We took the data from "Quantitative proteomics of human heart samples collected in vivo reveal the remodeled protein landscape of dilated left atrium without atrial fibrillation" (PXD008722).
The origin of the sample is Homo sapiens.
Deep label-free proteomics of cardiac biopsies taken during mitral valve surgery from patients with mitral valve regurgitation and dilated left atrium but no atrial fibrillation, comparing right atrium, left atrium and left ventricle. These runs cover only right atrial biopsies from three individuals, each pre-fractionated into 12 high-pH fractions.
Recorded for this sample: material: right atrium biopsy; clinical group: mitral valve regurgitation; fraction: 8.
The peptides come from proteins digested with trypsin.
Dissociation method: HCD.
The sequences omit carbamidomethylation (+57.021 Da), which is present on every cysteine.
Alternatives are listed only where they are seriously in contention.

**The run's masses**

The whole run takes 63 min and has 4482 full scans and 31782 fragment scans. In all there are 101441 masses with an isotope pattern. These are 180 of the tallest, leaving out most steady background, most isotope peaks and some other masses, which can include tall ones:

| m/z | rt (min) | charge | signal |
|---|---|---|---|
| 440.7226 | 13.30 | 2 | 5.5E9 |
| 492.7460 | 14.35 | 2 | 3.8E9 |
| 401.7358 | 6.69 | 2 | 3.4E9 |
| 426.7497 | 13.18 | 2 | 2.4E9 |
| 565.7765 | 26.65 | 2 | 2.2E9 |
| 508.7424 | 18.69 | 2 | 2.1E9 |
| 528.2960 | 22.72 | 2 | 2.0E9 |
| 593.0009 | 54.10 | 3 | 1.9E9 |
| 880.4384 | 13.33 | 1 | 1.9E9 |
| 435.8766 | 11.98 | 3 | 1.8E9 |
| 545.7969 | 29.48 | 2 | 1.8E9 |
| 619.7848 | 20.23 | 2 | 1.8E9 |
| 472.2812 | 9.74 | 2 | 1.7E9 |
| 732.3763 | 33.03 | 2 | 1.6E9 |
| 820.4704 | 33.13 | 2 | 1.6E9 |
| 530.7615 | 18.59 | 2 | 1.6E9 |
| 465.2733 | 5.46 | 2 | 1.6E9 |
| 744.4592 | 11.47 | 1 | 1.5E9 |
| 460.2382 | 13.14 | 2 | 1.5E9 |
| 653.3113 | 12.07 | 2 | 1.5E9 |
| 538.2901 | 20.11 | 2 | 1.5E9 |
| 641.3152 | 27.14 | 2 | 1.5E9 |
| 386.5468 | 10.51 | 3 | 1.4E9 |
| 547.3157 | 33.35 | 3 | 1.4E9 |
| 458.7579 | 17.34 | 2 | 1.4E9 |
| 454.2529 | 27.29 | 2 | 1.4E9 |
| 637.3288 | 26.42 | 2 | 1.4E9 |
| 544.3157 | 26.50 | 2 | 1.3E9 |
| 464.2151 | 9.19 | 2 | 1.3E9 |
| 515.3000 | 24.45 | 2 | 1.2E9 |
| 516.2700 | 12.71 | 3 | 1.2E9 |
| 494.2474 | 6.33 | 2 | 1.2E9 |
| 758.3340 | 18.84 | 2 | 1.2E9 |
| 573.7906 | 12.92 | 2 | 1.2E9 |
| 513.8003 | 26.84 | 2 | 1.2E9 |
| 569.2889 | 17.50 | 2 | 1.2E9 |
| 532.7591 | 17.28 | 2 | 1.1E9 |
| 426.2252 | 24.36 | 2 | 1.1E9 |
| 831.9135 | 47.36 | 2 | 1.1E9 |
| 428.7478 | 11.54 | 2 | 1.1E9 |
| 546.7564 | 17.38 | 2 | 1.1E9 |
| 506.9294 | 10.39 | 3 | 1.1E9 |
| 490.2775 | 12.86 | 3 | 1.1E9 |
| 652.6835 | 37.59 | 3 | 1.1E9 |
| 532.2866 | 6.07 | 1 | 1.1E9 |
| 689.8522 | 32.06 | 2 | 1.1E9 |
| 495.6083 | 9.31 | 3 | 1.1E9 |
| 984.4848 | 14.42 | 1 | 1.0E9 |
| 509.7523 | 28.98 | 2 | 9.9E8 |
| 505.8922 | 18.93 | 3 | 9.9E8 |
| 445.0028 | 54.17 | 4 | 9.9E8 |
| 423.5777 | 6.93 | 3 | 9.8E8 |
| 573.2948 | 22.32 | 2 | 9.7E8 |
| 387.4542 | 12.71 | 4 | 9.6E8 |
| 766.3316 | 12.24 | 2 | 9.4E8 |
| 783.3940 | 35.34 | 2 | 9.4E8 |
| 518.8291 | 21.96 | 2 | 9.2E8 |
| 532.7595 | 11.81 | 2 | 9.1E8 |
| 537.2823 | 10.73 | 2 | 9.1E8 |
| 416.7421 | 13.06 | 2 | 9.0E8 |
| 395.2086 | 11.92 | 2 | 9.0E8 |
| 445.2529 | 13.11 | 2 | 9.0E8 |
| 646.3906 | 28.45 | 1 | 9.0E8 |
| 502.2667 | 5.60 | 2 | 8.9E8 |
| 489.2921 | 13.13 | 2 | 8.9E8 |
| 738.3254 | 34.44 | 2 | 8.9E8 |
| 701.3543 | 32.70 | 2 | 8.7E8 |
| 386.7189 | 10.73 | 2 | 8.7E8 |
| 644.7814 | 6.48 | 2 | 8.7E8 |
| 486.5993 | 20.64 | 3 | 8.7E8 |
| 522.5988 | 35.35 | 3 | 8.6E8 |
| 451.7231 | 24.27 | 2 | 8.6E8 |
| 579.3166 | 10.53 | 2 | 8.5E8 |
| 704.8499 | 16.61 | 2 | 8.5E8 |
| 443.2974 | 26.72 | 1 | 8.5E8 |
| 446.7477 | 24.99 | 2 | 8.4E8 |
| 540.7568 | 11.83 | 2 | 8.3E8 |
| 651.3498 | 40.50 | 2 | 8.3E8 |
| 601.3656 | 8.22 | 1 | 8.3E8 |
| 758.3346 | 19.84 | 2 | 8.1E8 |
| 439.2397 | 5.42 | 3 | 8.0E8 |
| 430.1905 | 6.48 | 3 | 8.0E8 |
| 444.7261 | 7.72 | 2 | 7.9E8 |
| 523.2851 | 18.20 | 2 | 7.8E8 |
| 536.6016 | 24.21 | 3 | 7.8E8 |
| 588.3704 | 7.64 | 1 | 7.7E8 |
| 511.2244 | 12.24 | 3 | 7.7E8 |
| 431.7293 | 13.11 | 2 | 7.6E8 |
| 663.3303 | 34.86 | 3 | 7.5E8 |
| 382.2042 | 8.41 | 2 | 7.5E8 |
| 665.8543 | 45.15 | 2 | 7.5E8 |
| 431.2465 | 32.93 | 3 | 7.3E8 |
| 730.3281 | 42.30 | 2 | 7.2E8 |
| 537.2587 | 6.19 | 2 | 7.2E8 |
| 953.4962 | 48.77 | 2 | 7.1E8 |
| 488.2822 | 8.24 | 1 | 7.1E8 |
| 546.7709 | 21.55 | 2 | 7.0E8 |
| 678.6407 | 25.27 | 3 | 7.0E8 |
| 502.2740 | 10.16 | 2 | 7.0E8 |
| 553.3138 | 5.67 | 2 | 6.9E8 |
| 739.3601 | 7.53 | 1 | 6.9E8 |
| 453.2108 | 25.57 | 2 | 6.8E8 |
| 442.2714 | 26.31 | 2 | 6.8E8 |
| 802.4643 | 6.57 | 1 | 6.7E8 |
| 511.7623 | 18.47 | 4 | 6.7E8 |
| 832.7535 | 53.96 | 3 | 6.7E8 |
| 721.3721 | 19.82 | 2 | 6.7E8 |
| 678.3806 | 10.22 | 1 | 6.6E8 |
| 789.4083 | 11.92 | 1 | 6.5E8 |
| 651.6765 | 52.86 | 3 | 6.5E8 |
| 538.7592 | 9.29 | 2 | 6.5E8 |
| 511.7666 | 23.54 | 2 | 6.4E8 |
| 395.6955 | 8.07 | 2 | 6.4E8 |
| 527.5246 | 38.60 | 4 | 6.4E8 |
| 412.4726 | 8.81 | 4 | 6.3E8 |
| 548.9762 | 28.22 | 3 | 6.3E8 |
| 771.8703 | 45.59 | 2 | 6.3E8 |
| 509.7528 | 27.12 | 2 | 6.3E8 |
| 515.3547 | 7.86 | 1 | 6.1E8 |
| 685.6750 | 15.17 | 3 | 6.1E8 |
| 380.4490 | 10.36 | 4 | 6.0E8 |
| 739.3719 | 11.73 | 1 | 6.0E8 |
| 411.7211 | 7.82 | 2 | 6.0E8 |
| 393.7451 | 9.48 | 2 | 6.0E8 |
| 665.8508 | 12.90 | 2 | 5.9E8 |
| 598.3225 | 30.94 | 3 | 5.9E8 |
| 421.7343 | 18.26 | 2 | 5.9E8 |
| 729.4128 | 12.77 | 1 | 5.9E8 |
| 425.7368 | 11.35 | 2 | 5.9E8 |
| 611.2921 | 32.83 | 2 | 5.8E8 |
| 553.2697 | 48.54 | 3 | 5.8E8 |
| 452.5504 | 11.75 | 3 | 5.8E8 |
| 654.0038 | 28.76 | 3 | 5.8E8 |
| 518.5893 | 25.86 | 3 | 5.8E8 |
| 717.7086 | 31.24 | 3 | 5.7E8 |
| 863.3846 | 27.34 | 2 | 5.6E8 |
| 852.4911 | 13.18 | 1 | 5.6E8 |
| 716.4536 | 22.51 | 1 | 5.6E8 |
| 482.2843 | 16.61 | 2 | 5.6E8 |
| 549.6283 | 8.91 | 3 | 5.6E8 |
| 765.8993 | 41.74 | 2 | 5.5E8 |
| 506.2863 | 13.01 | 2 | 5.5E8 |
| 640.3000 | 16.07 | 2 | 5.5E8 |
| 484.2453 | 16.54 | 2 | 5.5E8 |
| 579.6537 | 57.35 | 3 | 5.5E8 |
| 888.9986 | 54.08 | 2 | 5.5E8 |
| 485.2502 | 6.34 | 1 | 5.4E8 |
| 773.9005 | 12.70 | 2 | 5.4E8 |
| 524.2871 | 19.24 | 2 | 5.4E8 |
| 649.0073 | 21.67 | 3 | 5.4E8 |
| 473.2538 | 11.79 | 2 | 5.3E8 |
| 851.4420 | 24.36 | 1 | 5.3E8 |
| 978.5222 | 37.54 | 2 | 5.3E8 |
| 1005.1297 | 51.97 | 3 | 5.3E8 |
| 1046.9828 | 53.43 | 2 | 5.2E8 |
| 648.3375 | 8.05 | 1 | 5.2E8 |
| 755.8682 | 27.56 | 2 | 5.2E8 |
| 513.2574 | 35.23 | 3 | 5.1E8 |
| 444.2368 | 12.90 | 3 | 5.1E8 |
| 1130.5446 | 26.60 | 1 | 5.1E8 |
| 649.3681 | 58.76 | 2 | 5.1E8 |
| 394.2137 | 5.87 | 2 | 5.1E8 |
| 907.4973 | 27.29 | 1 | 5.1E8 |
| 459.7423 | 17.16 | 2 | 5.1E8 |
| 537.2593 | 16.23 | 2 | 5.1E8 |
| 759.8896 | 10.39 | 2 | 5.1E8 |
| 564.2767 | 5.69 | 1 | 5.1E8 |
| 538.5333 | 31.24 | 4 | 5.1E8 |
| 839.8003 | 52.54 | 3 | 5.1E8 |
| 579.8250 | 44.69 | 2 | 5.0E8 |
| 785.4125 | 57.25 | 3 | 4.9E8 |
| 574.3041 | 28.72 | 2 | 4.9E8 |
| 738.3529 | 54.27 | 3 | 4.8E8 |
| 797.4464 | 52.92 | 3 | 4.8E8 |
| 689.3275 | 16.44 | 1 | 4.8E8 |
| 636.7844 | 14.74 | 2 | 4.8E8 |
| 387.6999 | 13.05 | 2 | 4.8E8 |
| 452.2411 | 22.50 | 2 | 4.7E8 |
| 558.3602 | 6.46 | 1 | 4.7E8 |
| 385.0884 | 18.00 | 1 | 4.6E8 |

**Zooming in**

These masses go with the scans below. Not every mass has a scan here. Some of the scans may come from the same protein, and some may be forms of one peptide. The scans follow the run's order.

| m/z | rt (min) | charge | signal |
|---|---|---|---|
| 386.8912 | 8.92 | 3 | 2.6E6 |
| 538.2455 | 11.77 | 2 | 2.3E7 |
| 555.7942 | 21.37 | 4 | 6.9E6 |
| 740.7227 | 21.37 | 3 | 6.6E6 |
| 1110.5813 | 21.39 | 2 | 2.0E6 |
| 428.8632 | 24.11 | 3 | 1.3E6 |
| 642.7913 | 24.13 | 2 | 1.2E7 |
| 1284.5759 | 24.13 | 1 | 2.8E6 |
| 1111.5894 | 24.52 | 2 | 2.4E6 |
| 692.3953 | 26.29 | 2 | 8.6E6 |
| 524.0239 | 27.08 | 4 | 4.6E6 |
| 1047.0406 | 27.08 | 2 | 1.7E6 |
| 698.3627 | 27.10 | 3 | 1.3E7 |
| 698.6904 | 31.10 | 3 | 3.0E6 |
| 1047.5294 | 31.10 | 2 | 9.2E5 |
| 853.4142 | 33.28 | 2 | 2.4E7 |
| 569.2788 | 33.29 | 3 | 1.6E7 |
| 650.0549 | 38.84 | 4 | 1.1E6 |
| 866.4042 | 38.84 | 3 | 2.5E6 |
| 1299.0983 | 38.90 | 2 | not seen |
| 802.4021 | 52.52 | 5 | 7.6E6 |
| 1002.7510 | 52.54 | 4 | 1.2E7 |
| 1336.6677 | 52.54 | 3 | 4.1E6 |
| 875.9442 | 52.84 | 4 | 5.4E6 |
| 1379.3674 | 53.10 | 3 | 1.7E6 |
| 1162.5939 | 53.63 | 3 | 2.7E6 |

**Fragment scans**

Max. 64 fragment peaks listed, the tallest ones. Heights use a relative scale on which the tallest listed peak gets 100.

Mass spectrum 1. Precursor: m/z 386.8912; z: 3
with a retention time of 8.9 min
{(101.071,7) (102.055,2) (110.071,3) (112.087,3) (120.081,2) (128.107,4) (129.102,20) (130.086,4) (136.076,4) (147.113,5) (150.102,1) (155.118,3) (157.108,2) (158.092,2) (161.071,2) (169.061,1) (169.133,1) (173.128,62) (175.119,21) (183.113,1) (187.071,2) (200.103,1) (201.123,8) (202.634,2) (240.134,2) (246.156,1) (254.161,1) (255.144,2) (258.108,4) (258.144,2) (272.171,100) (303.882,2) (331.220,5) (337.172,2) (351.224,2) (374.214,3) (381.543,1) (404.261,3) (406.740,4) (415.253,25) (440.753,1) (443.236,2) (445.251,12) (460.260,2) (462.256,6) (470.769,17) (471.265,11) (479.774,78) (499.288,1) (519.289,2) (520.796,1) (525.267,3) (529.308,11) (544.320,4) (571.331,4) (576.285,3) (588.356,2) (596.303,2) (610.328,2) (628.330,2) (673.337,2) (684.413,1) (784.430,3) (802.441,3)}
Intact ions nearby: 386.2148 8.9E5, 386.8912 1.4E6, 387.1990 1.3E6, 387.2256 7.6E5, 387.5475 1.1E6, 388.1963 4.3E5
Peptide call: TVEGALKERR
Probability: 0.99
Protein: MICOS complex subunit MIC60 (IMMT, Q16891)
Peak identities: 102.06 is E immonium | 112.09 is R-NH3 immonium | 157.11 is y1-H2O | 158.09 is y1-NH3 | 169.06 is internal EG-H2O | 173.13 is a2 | 175.12 is y1 | 183.11 is b2-H2O | 187.07 is internal EG | 201.12 is b2 | 240.13 is internal KE-H2O | 258.11 is internal EGA | 258.14 is internal KE | 331.22 is y2 | 351.22 is y5²⁺ | 406.74 is y7-NH3²⁺ | 415.25 is y7²⁺ | 443.24 is y3-NH3 | 460.26 is y3 | 470.77 is y8-H2O²⁺ | 471.27 is y8-NH3²⁺ | 479.77 is y8²⁺ | 520.80 is y9-NH3²⁺ | 529.31 is y9²⁺ | 571.33 is y4-NH3 | 588.36 is y4 | 684.41 is y5-NH3

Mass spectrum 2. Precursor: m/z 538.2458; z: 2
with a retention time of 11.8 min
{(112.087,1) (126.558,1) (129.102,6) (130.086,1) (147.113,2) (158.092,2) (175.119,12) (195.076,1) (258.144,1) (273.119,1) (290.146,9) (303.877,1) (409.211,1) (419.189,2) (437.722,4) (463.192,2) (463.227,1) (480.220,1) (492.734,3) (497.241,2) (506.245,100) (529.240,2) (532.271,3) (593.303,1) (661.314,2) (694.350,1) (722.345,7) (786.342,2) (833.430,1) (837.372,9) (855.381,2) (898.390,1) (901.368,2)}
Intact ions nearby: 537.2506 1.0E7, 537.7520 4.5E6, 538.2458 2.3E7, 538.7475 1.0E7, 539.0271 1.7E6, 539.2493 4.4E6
Peptide call: (pyro)-QM(ox)RELEDR
Probability: 0.99
Protein: Desmin (DES, P17661)
Peak identities: 112.09 is R-NH3 immonium | 158.09 is y1-NH3 | 175.12 is y1 | 195.08 is b2-CH4SO | 273.12 is y2-NH3 | 290.15 is y2 | 409.21 is y6²⁺ | 419.19 is y3 | 480.22 is b4-CH4SO | 506.25 is parent-CH4SO²⁺ | 529.24 is parent-H2O²⁺ | 532.27 is y4 | 593.30 is b5-CH4SO | 661.31 is y5 | 722.35 is b6-CH4SO | 786.34 is b6 | 837.37 is b7-CH4SO | 901.37 is b7

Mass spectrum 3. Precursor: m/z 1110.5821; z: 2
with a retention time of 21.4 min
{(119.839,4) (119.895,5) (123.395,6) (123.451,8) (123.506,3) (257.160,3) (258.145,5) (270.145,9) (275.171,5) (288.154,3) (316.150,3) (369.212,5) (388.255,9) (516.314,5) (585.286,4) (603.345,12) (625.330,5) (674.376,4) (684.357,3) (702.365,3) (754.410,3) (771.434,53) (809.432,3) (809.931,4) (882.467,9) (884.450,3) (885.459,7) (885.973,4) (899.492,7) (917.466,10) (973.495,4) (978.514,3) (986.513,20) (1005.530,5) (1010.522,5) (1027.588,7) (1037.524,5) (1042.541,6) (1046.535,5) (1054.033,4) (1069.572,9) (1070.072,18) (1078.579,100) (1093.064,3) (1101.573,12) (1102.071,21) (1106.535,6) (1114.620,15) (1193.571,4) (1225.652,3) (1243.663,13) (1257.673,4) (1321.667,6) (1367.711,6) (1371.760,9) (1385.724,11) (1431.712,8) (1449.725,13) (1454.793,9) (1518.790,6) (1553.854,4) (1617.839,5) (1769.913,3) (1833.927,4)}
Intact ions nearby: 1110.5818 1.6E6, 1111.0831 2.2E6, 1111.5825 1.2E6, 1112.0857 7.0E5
Peptide call: ISSVSEVM(ox)KESKQPASQLQK
Probability: 0.99
Protein: MICOS complex subunit MIC60 (IMMT, Q16891)
Peak identities: 257.16 is y2-H2O | 258.15 is y2-NH3 | 270.15 is b3-H2O | 275.17 is y2 | 288.15 is b3 | 316.15 is internal VSE | 369.21 is b4-H2O | 388.26 is y3 | 516.31 is y4 | 585.29 is b6-H2O | 603.35 is y5 | 625.33 is internal PASQLQ | 674.38 is y6 | 684.36 is b7-H2O | 702.37 is b7 | 754.41 is y7-NH3 | 771.43 is y7 | 809.43 is y14²⁺ | 809.93 is y14²⁺ iso1 | 882.47 is y8-NH3 | 899.49 is y8 | 917.47 is y16²⁺ | 973.50 is b18²⁺ | 1010.52 is y18²⁺ | 1027.59 is y9 | 1037.52 is b19²⁺ | 1042.54 is b10-CH4SO | 1054.03 is y19²⁺ | 1078.58 is parent-CH4SO²⁺ | 1101.57 is parent-H2O²⁺ | 1102.07 is parent-NH3²⁺ | 1106.54 is b10 | 1114.62 is y10 | 1193.57 is b11 | 1225.65 is y11-H2O | 1243.66 is y11 | 1257.67 is b12-CH4SO | 1321.67 is b12 | 1371.76 is y12 | 1385.72 is b13-CH4SO | 1431.71 is b13-H2O | 1449.73 is b13 | 1454.79 is y13-CH4SO | 1518.79 is y13 | 1553.85 is y14-CH4SO | 1833.93 is y16

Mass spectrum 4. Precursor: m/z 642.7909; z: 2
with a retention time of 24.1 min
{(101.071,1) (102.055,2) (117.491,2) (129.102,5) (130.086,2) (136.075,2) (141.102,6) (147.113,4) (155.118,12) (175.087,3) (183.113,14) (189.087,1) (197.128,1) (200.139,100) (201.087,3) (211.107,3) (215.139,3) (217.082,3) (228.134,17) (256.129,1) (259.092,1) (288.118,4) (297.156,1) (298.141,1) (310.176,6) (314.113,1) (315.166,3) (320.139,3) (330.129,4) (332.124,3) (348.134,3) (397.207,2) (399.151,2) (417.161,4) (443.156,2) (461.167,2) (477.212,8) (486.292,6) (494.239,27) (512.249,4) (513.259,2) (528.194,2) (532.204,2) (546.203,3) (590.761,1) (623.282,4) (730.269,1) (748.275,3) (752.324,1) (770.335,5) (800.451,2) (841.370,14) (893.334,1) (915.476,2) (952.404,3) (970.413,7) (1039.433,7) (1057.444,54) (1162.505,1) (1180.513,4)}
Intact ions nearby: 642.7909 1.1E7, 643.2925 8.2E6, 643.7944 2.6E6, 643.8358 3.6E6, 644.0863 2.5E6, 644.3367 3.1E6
Peptide call: NISEAEEW(ox)YK
Probability: 0.90
Protein: Desmin (DES, P17661)
Peak identities: 102.06 is E immonium | 129.10 is y1-H2O | 130.09 is y1-NH3 | 136.08 is Y immonium | 147.11 is y1 | 189.09 is internal SE-CO | 200.14 is a2 | 201.09 is internal EA | 211.11 is b2-NH3 | 217.08 is internal SE | 228.13 is b2 | 259.09 is internal EE | 288.12 is internal SEA | 297.16 is b3-H2O | 298.14 is b3-NH3 | 310.18 is y2 | 314.11 is internal EW(ox)-H2O | 315.17 is b3 | 330.13 is internal EAE | 332.12 is internal EW(ox) | 417.16 is internal SEAE | 443.16 is internal EEW(ox)-H2O | 461.17 is internal EEW(ox) | 494.24 is y3-H2O | 512.25 is y3 | 532.20 is internal AEEW(ox) | 623.28 is y4-H2O | 752.32 is y5-H2O | 770.34 is y5 | 841.37 is y6 | 952.40 is y7-H2O | 970.41 is y7 | 1039.43 is y8-H2O | 1057.44 is y8

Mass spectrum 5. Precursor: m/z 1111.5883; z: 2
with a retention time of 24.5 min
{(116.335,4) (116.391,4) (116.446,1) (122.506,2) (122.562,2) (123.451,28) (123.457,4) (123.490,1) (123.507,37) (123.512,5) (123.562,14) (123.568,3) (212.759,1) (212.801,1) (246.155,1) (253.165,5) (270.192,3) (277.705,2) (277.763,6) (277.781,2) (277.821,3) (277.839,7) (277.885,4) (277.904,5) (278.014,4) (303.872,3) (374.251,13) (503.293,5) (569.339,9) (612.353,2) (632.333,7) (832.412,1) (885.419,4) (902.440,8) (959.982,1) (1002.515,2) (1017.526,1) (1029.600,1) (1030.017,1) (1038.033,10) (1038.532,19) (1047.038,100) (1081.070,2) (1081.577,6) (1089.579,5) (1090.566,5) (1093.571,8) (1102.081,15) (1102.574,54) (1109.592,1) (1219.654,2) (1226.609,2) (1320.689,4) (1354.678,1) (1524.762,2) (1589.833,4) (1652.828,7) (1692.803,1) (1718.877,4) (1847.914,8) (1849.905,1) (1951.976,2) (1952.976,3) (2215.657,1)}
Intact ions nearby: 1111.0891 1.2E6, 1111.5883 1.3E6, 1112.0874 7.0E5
Peptide call: LRGIEQAVQSHAVAEEEARK picked at isotope +1
Probability: 0.99
Protein: MICOS complex subunit MIC60 (IMMT, Q16891)
Peak identities: 253.17 is b2-NH3 | 270.19 is b2 | 374.25 is y3 | 503.29 is y4 | 569.34 is b5 | 632.33 is y5 | 832.41 is y7 | 959.98 is b18²⁺ | 1002.52 is y9 | 1038.03 is b19²⁺ | 1038.53 is b19²⁺ iso1 | 1102.08 is parent-H2O²⁺ | 1102.57 is parent-NH3²⁺ | 1219.65 is b11 | 1226.61 is y11 | 1354.68 is y12 | 1524.76 is y14 | 1589.83 is b15 | 1652.83 is y15 | 1718.88 is b16 | 1847.91 is b17 | 1951.98 is y18 | 1952.98 is y18 iso1

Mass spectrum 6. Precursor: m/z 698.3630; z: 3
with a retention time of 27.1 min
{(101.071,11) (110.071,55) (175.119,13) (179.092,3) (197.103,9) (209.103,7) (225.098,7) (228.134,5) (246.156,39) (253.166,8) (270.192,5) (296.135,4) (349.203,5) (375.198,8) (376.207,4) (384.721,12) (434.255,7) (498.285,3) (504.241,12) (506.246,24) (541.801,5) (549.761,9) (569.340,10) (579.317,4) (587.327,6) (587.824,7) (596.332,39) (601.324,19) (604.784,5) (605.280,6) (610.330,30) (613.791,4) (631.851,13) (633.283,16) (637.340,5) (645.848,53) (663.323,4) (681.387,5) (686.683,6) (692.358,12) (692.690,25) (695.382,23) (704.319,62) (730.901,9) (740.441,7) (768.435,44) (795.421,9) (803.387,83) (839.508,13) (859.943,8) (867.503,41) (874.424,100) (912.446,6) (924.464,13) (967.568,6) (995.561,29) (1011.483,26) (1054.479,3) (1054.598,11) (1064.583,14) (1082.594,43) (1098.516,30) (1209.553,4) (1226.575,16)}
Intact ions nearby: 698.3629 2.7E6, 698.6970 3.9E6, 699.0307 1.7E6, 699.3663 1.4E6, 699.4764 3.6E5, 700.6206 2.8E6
Peptide call: LRGIEQAVQSHAVAEEEAR
Probability: 0.99
Protein: MICOS complex subunit MIC60 (IMMT, Q16891)
Peak identities: 101.07 is Q immonium | 110.07 is H immonium | 175.12 is y1 | 197.10 is internal SH-CO | 209.10 is internal HA | 225.10 is internal SH | 228.13 is internal VQ | 246.16 is y2 | 253.17 is b2-NH3 | 270.19 is b2 | 296.14 is internal SHA | 349.20 is b6²⁺ | 375.20 is y3 | 376.21 is b7-NH3²⁺ | 384.72 is b7²⁺ | 434.26 is b8²⁺ | 498.29 is b9²⁺ | 504.24 is y4 | 506.25 is y9²⁺ | 541.80 is b10²⁺ | 549.76 is y10²⁺ | 569.34 is b5 | 601.32 is b11-H2O²⁺ | 604.78 is y11-H2O²⁺ | 605.28 is y11-NH3²⁺ | 610.33 is b11²⁺ | 613.79 is y11²⁺ | 633.28 is y5 | 637.34 is b12-NH3²⁺ | 645.85 is b12²⁺ | 663.32 is y12²⁺ | 692.36 is parent-H2O³⁺ | 692.69 is parent-NH3³⁺ | 695.38 is b13²⁺ | 704.32 is y6 | 730.90 is b14²⁺ | 740.44 is a7 | 768.44 is b7 | 795.42 is b15²⁺ | 803.39 is y7 | 839.51 is a8 | 859.94 is b16²⁺ | 867.50 is b8 | 874.42 is y8 | 912.45 is y17²⁺ | 924.46 is b17²⁺ | 967.57 is a9 | 995.56 is b9 | 1011.48 is y9 | 1054.60 is a10 | 1064.58 is b10-H2O | 1082.59 is b10 | 1098.52 is y10 | 1209.55 is y11-NH3 | 1226.58 is y11

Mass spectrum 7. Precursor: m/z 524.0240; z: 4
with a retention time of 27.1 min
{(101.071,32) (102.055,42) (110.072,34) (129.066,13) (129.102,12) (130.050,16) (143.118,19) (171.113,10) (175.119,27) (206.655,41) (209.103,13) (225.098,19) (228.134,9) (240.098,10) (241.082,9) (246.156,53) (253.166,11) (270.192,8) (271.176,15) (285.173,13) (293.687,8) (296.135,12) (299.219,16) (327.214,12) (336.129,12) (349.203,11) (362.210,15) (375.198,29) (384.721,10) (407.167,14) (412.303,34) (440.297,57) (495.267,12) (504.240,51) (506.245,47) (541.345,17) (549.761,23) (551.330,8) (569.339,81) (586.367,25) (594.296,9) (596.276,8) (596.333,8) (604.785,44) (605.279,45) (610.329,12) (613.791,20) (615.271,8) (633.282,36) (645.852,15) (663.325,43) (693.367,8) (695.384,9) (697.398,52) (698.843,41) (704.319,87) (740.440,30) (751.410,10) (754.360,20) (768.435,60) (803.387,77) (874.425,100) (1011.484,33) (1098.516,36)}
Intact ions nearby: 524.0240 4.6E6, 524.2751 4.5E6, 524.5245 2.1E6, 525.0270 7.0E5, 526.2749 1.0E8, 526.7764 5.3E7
The same neutral mass as scan 6, at another charge and at about the same time. The peaks in common include that scan's y7, y8, y9, y9²⁺, y10, y10²⁺, y11²⁺ and y12²⁺.
Peptide call: LRGIEQAVQSHAVAEEEAR
Probability: 0.99
Protein: MICOS complex subunit MIC60 (IMMT, Q16891)
Peak identities: 101.07 is Q immonium | 102.06 is E immonium | 110.07 is H immonium | 143.12 is internal GI-CO | 171.11 is internal GI | 175.12 is y1 | 209.10 is internal HA | 225.10 is internal SH | 228.13 is internal VQ | 246.16 is y2 | 253.17 is b2-NH3 | 270.19 is b2 | 285.17 is b5²⁺ | 296.14 is internal SHA | 299.22 is a3 | 327.21 is b3 | 349.20 is b6²⁺ | 375.20 is y3 | 384.72 is b7²⁺ | 412.30 is a4 | 440.30 is b4 | 504.24 is y4 | 506.25 is y9²⁺ | 541.35 is a5 | 549.76 is y10²⁺ | 551.33 is b5-H2O | 569.34 is b5 | 604.79 is y11-H2O²⁺ | 605.28 is y11-NH3²⁺ | 610.33 is b11²⁺ | 613.79 is y11²⁺ | 615.27 is y5-H2O | 633.28 is y5 | 645.85 is b12²⁺ | 663.33 is y12²⁺ | 695.38 is b13²⁺ | 697.40 is b6 | 698.84 is y13²⁺ | 704.32 is y6 | 740.44 is a7 | 751.41 is b7-NH3 | 754.36 is y14-NH3²⁺ | 768.44 is b7 | 803.39 is y7 | 874.43 is y8 | 1011.48 is y9 | 1098.52 is y10

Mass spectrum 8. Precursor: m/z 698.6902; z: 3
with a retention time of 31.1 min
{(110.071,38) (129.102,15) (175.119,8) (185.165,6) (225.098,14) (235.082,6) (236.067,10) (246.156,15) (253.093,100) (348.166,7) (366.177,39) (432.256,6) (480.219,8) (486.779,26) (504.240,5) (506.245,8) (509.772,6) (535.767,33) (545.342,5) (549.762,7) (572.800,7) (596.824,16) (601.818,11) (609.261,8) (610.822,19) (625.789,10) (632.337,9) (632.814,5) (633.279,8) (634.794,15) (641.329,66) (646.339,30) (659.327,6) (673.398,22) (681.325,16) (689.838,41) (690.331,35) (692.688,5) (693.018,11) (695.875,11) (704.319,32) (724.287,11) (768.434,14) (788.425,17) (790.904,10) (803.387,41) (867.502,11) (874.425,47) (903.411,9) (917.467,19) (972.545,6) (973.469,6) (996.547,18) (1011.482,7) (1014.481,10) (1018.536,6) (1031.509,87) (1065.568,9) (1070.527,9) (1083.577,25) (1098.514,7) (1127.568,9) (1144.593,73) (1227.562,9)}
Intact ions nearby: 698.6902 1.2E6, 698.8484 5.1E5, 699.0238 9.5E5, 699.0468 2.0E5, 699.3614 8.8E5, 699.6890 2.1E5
Against scan 6, the neutral mass is about 0.98 Da heavier. Shared peaks include scan 6's y5, y6, y7, y8, y9, y9²⁺, y10 and y10²⁺. Moved by the same mass, divided by the ion's charge: that scan's b9 to 996.55, b10 to 1083.58, b11²⁺ to 610.82, b12²⁺ to 646.34, b13²⁺ to 695.88.
Peptide call: LRGIEQAVQ(deam)SHAVAEEEAR
Probability: 0.99
Protein: MICOS complex subunit MIC60 (IMMT, Q16891)
Peak identities: 110.07 is H immonium | 175.12 is y1 | 246.16 is y2 | 504.24 is y4 | 506.25 is y9²⁺ | 549.76 is y10²⁺ | 601.82 is b11-H2O²⁺ | 610.82 is b11²⁺ | 633.28 is y5 | 646.34 is b12²⁺ | 690.33 is y13-H2O²⁺ | 692.69 is parent-H2O³⁺ | 693.02 is parent-NH3³⁺ | 695.88 is b13²⁺ | 704.32 is y6 | 768.43 is b7 | 803.39 is y7 | 867.50 is b8 | 874.43 is y8 | 996.55 is b9 | 1011.48 is y9 | 1065.57 is b10-H2O | 1083.58 is b10 | 1098.51 is y10 | 1227.56 is y11

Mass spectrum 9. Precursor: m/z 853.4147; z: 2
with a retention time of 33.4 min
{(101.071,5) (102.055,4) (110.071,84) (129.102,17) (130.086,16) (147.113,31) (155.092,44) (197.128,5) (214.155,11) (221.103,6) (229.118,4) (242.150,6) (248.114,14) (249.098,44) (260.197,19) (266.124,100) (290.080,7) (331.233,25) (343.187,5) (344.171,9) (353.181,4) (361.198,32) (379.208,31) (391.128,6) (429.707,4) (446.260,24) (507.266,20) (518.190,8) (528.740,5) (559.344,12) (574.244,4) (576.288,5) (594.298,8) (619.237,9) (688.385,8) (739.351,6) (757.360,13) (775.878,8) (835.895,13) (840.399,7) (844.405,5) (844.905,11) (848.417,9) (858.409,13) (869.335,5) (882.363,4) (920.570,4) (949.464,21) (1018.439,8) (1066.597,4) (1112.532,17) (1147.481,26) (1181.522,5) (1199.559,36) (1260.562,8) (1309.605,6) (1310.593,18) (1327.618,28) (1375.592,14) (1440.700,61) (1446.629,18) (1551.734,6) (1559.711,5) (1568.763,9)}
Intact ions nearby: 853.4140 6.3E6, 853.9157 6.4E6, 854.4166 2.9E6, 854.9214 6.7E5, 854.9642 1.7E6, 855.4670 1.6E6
Peptide call: HQIQSYTCEIDALK
Probability: 0.99
Protein: Desmin (DES, P17661)
Peak identities: 101.07 is Q immonium | 102.06 is E immonium | 110.07 is H immonium | 129.10 is y1-H2O | 130.09 is y1-NH3 | 147.11 is y1 | 214.16 is internal QI-CO | 229.12 is internal ID | 242.15 is internal QI | 248.11 is b2-H2O | 249.10 is b2-NH3 | 260.20 is y2 | 266.12 is b2 | 290.08 is internal CE | 331.23 is y3 | 361.20 is b3-H2O | 379.21 is b3 | 391.13 is internal TCE | 429.71 is b7²⁺ | 446.26 is y4 | 507.27 is b4 | 518.19 is internal CEID | 559.34 is y5 | 574.24 is b9²⁺ | 576.29 is b5-H2O | 594.30 is b5 | 688.39 is y6 | 739.35 is b6-H2O | 757.36 is b6 | 775.88 is y13-H2O²⁺ | 840.40 is b7-H2O | 844.41 is parent-H2O²⁺ | 844.91 is parent-NH3²⁺ | 848.42 is y7 | 858.41 is b7 | 949.46 is y8 | 1018.44 is b8 | 1112.53 is y9 | 1147.48 is b9 | 1199.56 is y10 | 1260.56 is b10 | 1309.61 is y11-H2O | 1310.59 is y11-NH3 | 1327.62 is y11 | 1375.59 is b11 | 1440.70 is y12 | 1446.63 is b12 | 1551.73 is y13-NH3 | 1559.71 is b13 | 1568.76 is y13

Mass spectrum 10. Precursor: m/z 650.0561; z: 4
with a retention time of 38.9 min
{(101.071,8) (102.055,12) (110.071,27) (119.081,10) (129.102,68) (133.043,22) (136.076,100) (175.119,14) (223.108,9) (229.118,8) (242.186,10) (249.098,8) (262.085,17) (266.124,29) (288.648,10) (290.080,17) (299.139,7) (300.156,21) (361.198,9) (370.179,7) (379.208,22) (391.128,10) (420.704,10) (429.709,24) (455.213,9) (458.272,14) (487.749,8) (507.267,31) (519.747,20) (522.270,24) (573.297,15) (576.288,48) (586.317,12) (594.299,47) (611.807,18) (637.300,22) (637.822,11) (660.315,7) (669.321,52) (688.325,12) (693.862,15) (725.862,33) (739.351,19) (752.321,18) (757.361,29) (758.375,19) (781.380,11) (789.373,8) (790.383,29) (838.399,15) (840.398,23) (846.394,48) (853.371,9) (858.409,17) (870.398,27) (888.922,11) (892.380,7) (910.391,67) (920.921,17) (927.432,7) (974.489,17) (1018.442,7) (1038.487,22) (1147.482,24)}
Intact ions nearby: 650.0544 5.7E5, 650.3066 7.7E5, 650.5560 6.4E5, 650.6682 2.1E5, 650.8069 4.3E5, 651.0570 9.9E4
Relative to scan 9, the neutral mass is about 891.38 Da heavier. Shared peaks include that scan's b3, b4, b5, b6, b7, b7²⁺, b8 and b9. Moved by the same mass: that scan's y1 to 1038.49 (y9 here).
Peptide call: HQIQSYTCEIDALKGTN(deam)DSLM(ox)R
Probability: 0.99
Protein: Desmin (DES, P17661)
Peak identities: 101.07 is Q immonium | 102.06 is E immonium | 110.07 is H immonium | 133.04 is C(cam) immonium | 136.08 is Y immonium | 175.12 is y1 | 229.12 is internal ID | 242.19 is internal LK | 249.10 is b2-NH3 | 262.09 is internal TC | 266.12 is b2 | 288.65 is b5-H2O²⁺ | 290.08 is internal CE | 300.16 is internal IDA | 361.20 is b3-H2O | 370.18 is b6-H2O²⁺ | 379.21 is b3 | 391.13 is internal TCE | 420.70 is b7-H2O²⁺ | 429.71 is b7²⁺ | 458.27 is y4-CH4SO | 487.75 is y9-CH4SO²⁺ | 507.27 is b4 | 519.75 is y9²⁺ | 522.27 is y4 | 573.30 is y5-CH4SO | 576.29 is y10²⁺ | 594.30 is b5 | 611.81 is y11²⁺ | 637.30 is y5 | 660.32 is y12-H2O²⁺ | 669.32 is y12²⁺ | 688.33 is y6-CH4SO | 693.86 is y13-CH4SO²⁺ | 725.86 is y13²⁺ | 739.35 is b6-H2O | 752.32 is y6 | 757.36 is b6 | 781.38 is y14-H2O²⁺ | 789.37 is y7-CH4SO | 790.38 is y14²⁺ | 838.40 is y15-CH4SO²⁺ | 840.40 is b7-H2O | 846.39 is y8-CH4SO | 853.37 is y7 | 858.41 is b7 | 870.40 is y15²⁺ | 888.92 is y16-CH4SO²⁺ | 892.38 is y8-H2O | 910.39 is y8 | 920.92 is y16²⁺ | 974.49 is y9-CH4SO | 1018.44 is b8 | 1038.49 is y9 | 1147.48 is b9

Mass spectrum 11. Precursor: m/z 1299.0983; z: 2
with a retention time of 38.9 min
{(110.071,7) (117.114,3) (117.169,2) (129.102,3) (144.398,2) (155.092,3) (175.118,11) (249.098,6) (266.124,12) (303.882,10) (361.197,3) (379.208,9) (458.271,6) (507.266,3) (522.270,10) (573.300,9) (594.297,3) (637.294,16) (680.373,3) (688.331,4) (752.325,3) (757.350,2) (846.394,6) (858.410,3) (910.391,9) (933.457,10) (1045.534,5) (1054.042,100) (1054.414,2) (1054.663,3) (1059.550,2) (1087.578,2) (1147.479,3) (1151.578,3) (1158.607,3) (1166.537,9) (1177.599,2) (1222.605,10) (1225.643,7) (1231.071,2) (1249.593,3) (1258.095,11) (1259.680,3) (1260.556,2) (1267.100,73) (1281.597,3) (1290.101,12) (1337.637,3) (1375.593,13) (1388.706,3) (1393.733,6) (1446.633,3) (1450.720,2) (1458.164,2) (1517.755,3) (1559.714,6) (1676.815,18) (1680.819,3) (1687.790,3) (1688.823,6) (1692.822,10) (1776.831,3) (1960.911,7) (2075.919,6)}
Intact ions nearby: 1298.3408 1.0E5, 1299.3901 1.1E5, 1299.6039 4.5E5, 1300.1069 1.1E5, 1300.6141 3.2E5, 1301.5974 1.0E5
The same neutral mass as scan 10, in a different charge state and at about the same time. Recurring here: scan 10's b5, b7, b9, y1, y4, y5, y6 and y8.
Peptide call: HQIQSYTCEIDALKGTN(deam)DSLM(ox)R
Probability: 0.99
Protein: Desmin (DES, P17661)
Peak identities: 110.07 is H immonium | 175.12 is y1 | 249.10 is b2-NH3 | 266.12 is b2 | 361.20 is b3-H2O | 379.21 is b3 | 458.27 is y4-CH4SO | 507.27 is b4 | 522.27 is y4 | 573.30 is y5-CH4SO | 594.30 is b5 | 637.29 is y5 | 752.33 is y6 | 846.39 is y8-CH4SO | 858.41 is b7 | 910.39 is y8 | 1087.58 is y10-CH4SO | 1147.48 is b9 | 1151.58 is y10 | 1158.61 is y11-CH4SO | 1166.54 is y20²⁺ | 1222.61 is y11 | 1260.56 is b10 | 1267.10 is parent-CH4SO²⁺ | 1290.10 is parent-H2O²⁺ | 1337.64 is y12 | 1375.59 is b11 | 1446.63 is b12 | 1450.72 is y13 | 1559.71 is b13 | 1687.79 is b14 | 1776.83 is y16-CH4SO | 1960.91 is b17 | 2075.92 is b18

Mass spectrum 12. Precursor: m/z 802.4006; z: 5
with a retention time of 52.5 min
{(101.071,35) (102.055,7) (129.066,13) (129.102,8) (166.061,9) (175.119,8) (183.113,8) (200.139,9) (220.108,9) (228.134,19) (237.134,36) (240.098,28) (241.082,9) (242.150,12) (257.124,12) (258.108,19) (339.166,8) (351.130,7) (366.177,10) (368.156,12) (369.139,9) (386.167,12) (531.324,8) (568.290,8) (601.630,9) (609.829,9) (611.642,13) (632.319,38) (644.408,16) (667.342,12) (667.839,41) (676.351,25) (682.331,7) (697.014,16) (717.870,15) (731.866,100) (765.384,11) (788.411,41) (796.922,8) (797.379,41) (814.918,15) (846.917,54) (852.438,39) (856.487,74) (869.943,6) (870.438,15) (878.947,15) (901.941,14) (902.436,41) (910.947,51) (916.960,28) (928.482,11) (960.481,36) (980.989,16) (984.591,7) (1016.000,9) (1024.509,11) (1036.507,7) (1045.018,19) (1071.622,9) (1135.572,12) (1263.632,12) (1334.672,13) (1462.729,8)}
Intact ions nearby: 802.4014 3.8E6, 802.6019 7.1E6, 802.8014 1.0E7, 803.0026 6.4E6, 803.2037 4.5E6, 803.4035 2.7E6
Peptide call: VHEEEIRELQAQLQEQQVQVEMDM(ox)SKPDLTAALR
Probability: 0.95
Close rivals: VHEEEIRELQAQLQEQQVQVEM(ox)DMSKPDLTAALR, probability 0.05
The peaks do not settle the modification site.
Protein: Desmin (DES, P17661)
Peak identities (first sequence): 101.07 is Q immonium | 102.06 is E immonium | 175.12 is y1 | 200.14 is internal QV-CO | 228.13 is internal QV | 237.13 is b2 | 240.10 is internal QE-H2O | 242.15 is internal LQ | 257.12 is internal QQ | 258.11 is internal QE | 366.18 is b3 | 368.16 is internal QEQ-H2O | 386.17 is internal QEQ | 531.32 is y5 | 568.29 is b9²⁺ | 609.83 is y11²⁺ | 611.64 is b15³⁺ | 632.32 is b10²⁺ | 644.41 is y6 | 667.34 is y12²⁺ | 667.84 is b11²⁺ | 697.01 is b17³⁺ | 731.87 is b12²⁺ | 765.38 is y14-CH4SO²⁺ | 788.41 is b13²⁺ | 797.38 is y14²⁺ | 814.92 is y15-CH4SO²⁺ | 846.92 is y15²⁺ | 852.44 is b14²⁺ | 856.49 is y8 | 878.95 is y16-CH4SO²⁺ | 901.94 is y16-H2O²⁺ | 902.44 is y16-NH3²⁺ | 910.95 is y16²⁺ | 916.96 is b15²⁺ | 928.48 is y17-CH4SO²⁺ | 960.48 is y17²⁺ | 980.99 is b16²⁺ | 984.59 is y9 | 1016.00 is y18-NH3²⁺ | 1024.51 is y18²⁺ | 1036.51 is b17-NH3²⁺ | 1045.02 is b17²⁺ | 1071.62 is y10 | 1135.57 is b9 | 1263.63 is b10 | 1334.67 is b11 | 1462.73 is b12

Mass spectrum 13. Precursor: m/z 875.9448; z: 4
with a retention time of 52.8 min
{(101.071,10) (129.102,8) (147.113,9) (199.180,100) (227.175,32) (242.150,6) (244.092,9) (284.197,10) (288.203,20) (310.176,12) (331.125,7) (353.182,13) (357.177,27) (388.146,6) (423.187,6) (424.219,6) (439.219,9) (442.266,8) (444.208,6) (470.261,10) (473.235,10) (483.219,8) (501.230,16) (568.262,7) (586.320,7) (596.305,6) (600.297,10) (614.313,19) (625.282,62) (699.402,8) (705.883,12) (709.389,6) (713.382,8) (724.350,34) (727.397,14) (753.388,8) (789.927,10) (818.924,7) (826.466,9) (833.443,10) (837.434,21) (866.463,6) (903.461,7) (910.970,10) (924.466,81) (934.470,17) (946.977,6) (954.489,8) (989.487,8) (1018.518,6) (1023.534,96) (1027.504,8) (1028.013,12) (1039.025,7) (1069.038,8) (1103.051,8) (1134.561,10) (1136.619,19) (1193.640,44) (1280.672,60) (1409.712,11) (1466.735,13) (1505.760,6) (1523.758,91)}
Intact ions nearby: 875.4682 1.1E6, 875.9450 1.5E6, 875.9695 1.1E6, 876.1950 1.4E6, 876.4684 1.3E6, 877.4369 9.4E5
Peptide call: ELQAQLQEQQVQVEM(ox)DMSKPDLTAALRDIR picked at isotope +1
Probability: 0.30
Close rivals: ELQAQLQEQQVQVEMDM(ox)SKPDLTAALRDIR picked at isotope +1, probability 0.30
The peaks do not settle the modification site.
Protein: Desmin (DES, P17661), if the peptide is right
Peak identities (first sequence): 101.07 is Q immonium | 288.20 is y2 | 353.18 is b3-H2O | 424.22 is b4-H2O | 989.49 is y17²⁺ | 1039.03 is y18²⁺ | 1103.05 is y19²⁺ | 1505.76 is b13-NH3

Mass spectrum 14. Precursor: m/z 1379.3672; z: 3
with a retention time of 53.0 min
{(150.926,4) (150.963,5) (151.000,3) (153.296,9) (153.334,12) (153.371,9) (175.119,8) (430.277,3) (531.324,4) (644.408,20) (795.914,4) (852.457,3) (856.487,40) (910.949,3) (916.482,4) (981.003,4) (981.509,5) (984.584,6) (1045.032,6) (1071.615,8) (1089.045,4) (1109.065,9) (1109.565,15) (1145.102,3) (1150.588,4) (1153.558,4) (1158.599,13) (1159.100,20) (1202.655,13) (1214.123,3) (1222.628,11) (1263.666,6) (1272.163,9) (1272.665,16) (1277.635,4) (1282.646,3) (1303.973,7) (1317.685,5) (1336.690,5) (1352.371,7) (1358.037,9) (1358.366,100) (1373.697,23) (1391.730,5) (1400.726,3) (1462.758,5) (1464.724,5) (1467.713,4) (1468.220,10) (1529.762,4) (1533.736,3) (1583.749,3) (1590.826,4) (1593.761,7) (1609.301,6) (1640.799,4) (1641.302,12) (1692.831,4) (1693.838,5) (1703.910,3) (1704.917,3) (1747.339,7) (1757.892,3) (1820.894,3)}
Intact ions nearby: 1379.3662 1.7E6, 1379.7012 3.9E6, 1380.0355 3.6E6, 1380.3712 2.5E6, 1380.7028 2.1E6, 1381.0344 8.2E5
Compared with scan 12, this peptide measures about 128.11 Da heavier. Shared peaks include that scan's y1, y5, y6, y8, y9, y10 and y16²⁺. Moved by the same mass, divided by the ion's charge: scan 12's b9 to 1263.67 (b10 here), b10 to 1391.73 (b11 here), b11 to 1462.76 (b12 here), b12 to 1590.83 (b13 here), b12²⁺ to 795.91 (b13²⁺ here).
Peptide call: KVHEEEIRELQAQLQEQQVQVEM(ox)DMSKPDLTAALR
Probability: 0.99
Protein: Desmin (DES, P17661)
Peak identities: 175.12 is y1 | 430.28 is y4 | 531.32 is y5 | 644.41 is y6 | 795.91 is b13²⁺ | 852.46 is b14²⁺ | 856.49 is y8 | 910.95 is y16²⁺ | 916.48 is b15²⁺ | 981.00 is b16²⁺ | 981.51 is b16²⁺ iso1 | 984.58 is y9 | 1045.03 is b17²⁺ | 1071.62 is y10 | 1109.07 is b18²⁺ | 1109.57 is b18²⁺ iso1 | 1150.59 is b9 | 1158.60 is b19²⁺ | 1159.10 is b19²⁺ iso1 | 1202.66 is y11 | 1214.12 is b20-NH3²⁺ | 1222.63 is b20²⁺ | 1263.67 is b10 | 1272.16 is b21²⁺ | 1272.67 is b21²⁺ iso1 | 1317.69 is y12 | 1336.69 is b22²⁺ | 1358.04 is parent-CH4SO³⁺ | 1373.70 is parent-NH3³⁺ | 1391.73 is b11 | 1400.73 is y13-CH4SO | 1462.76 is b12 | 1464.72 is y13 | 1467.71 is b24²⁺ | 1468.22 is b24²⁺ iso1 | 1529.76 is y14-CH4SO | 1590.83 is b13 | 1593.76 is y14 | 1640.80 is b27²⁺ | 1641.30 is b27²⁺ iso1 | 1692.83 is y15 | 1693.84 is y15 iso1 | 1703.91 is b14 | 1704.92 is b14 iso1 | 1820.89 is y16

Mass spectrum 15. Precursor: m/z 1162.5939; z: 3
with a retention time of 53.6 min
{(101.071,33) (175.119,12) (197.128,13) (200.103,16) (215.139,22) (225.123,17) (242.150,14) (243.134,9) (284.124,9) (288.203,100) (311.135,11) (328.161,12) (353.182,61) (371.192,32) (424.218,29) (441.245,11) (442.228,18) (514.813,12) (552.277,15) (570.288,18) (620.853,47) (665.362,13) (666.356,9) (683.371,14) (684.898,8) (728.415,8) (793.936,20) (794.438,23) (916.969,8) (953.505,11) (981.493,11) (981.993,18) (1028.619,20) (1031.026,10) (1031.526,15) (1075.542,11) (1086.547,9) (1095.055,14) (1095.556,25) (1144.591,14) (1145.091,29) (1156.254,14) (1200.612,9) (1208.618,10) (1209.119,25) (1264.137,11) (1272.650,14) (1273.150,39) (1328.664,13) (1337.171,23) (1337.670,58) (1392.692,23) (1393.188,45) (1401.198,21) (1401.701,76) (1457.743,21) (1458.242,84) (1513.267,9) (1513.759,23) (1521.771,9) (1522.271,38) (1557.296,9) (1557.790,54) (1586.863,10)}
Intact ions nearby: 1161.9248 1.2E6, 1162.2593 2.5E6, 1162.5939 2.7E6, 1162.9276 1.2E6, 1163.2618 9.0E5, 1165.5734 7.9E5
Peptide call: ELQAQLQEQQVQVEMDMSKPDLTAALRDIR picked at isotope +2
Probability: 0.98
Protein: Desmin (DES, P17661)
Peak identities: 101.07 is Q immonium | 175.12 is y1 | 200.10 is internal QA | 215.14 is a2 | 225.12 is b2-H2O | 242.15 is internal LQ | 243.13 is b2 | 288.20 is y2 | 328.16 is internal QAQ | 353.18 is b3-H2O | 371.19 is b3 | 424.22 is b4-H2O | 441.25 is internal LQAQ | 442.23 is b4 | 514.81 is y9²⁺ | 552.28 is b5-H2O | 570.29 is b5 | 620.85 is y11²⁺ | 665.36 is b6-H2O | 683.37 is b6 | 684.90 is y12²⁺ | 728.42 is y13²⁺ | 793.94 is y14²⁺ | 794.44 is y14²⁺ iso1 | 916.97 is y16²⁺ | 981.49 is y17²⁺ | 981.99 is y17²⁺ iso1 | 1028.62 is y9 | 1031.03 is y18²⁺ | 1031.53 is y18²⁺ iso1 | 1086.55 is y19-NH3²⁺ | 1095.06 is y19²⁺ | 1095.56 is y19²⁺ iso1 | 1144.59 is y20²⁺ | 1145.09 is y20²⁺ iso1 | 1156.25 is parent-NH3³⁺ | 1208.62 is y21²⁺ | 1209.12 is y21²⁺ iso1 | 1264.14 is y22-NH3²⁺ | 1272.65 is y22²⁺ | 1273.15 is y22²⁺ iso1 | 1328.66 is y23-NH3²⁺ | 1337.17 is y23²⁺ | 1337.67 is y23²⁺ iso1 | 1392.69 is y24-NH3²⁺ | 1393.19 is y24-NH3²⁺ iso1 | 1401.20 is y24²⁺ | 1401.70 is y24²⁺ iso1 | 1457.74 is y25²⁺ | 1458.24 is y25²⁺ iso1 | 1513.27 is y26-NH3²⁺ | 1513.76 is y26-NH3²⁺ iso1 | 1521.77 is y26²⁺ | 1522.27 is y26²⁺ iso1 | 1557.30 is y27²⁺ | 1557.79 is y27²⁺ iso1 | 1586.86 is y14

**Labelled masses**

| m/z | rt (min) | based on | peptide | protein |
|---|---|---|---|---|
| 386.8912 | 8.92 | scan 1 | TVEGALKERR | IMMT |
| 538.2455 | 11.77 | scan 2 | (pyro)-QM(ox)RELEDR | DES |
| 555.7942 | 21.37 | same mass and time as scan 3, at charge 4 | ISSVSEVM(ox)KESKQPASQLQK | IMMT |
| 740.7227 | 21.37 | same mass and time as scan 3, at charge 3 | ISSVSEVM(ox)KESKQPASQLQK | IMMT |
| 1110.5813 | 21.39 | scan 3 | ISSVSEVM(ox)KESKQPASQLQK | IMMT |
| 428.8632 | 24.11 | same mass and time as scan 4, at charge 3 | NISEAEEW(ox)YK | DES |
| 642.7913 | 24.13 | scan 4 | NISEAEEW(ox)YK | DES |
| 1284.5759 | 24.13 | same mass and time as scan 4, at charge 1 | NISEAEEW(ox)YK | DES |
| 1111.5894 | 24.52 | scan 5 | LRGIEQAVQSHAVAEEEARK picked at isotope +1 | IMMT |
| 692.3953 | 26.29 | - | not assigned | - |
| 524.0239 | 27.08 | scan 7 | LRGIEQAVQSHAVAEEEAR | IMMT |
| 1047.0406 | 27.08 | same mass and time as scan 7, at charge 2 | LRGIEQAVQSHAVAEEEAR | IMMT |
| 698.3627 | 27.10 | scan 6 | LRGIEQAVQSHAVAEEEAR | IMMT |
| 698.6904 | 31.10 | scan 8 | LRGIEQAVQ(deam)SHAVAEEEAR | IMMT |
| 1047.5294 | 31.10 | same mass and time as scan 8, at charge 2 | LRGIEQAVQ(deam)SHAVAEEEAR | IMMT |
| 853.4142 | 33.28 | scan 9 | HQIQSYTCEIDALK | DES |
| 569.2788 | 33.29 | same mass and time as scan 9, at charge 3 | HQIQSYTCEIDALK | DES |
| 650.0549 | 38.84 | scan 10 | HQIQSYTCEIDALKGTN(deam)DSLM(ox)R | DES |
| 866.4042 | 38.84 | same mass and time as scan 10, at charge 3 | HQIQSYTCEIDALKGTN(deam)DSLM(ox)R | DES |
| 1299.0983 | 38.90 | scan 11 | HQIQSYTCEIDALKGTN(deam)DSLM(ox)R | DES |
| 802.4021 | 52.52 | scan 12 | VHEEEIRELQAQLQEQQVQVEMDM(ox)SKPDLTAALR (site uncertain) | DES |
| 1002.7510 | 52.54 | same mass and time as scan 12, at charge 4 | VHEEEIRELQAQLQEQQVQVEMDM(ox)SKPDLTAALR (site uncertain) | DES |
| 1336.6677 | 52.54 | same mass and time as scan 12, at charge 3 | VHEEEIRELQAQLQEQQVQVEMDM(ox)SKPDLTAALR (site uncertain) | DES |
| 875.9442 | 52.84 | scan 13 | ELQAQLQEQQVQVEM(ox)DMSKPDLTAALRDIR picked at isotope +1 (only a guess) | DES, if the peptide is right |
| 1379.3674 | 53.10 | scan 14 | KVHEEEIRELQAQLQEQQVQVEM(ox)DMSKPDLTAALR | DES |
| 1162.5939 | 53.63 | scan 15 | ELQAQLQEQQVQVEMDMSKPDLTAALRDIR picked at isotope +2 | DES |

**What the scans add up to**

- Scans 1, 3, 5, 6, 7 and 8: 4 peptides of MICOS complex subunit MIC60 (IMMT, Q16891). These scans cover residues 111-130, 276-285 and 546-565 of its 758 residues.
- Scans 2, 4, 9, 10, 11, 12, 14 and 15: 7 peptides of Desmin (DES, P17661). These scans cover residues 241-278, 288-297 and 326-355 of its 470 residues. Scan 13 may belong here too.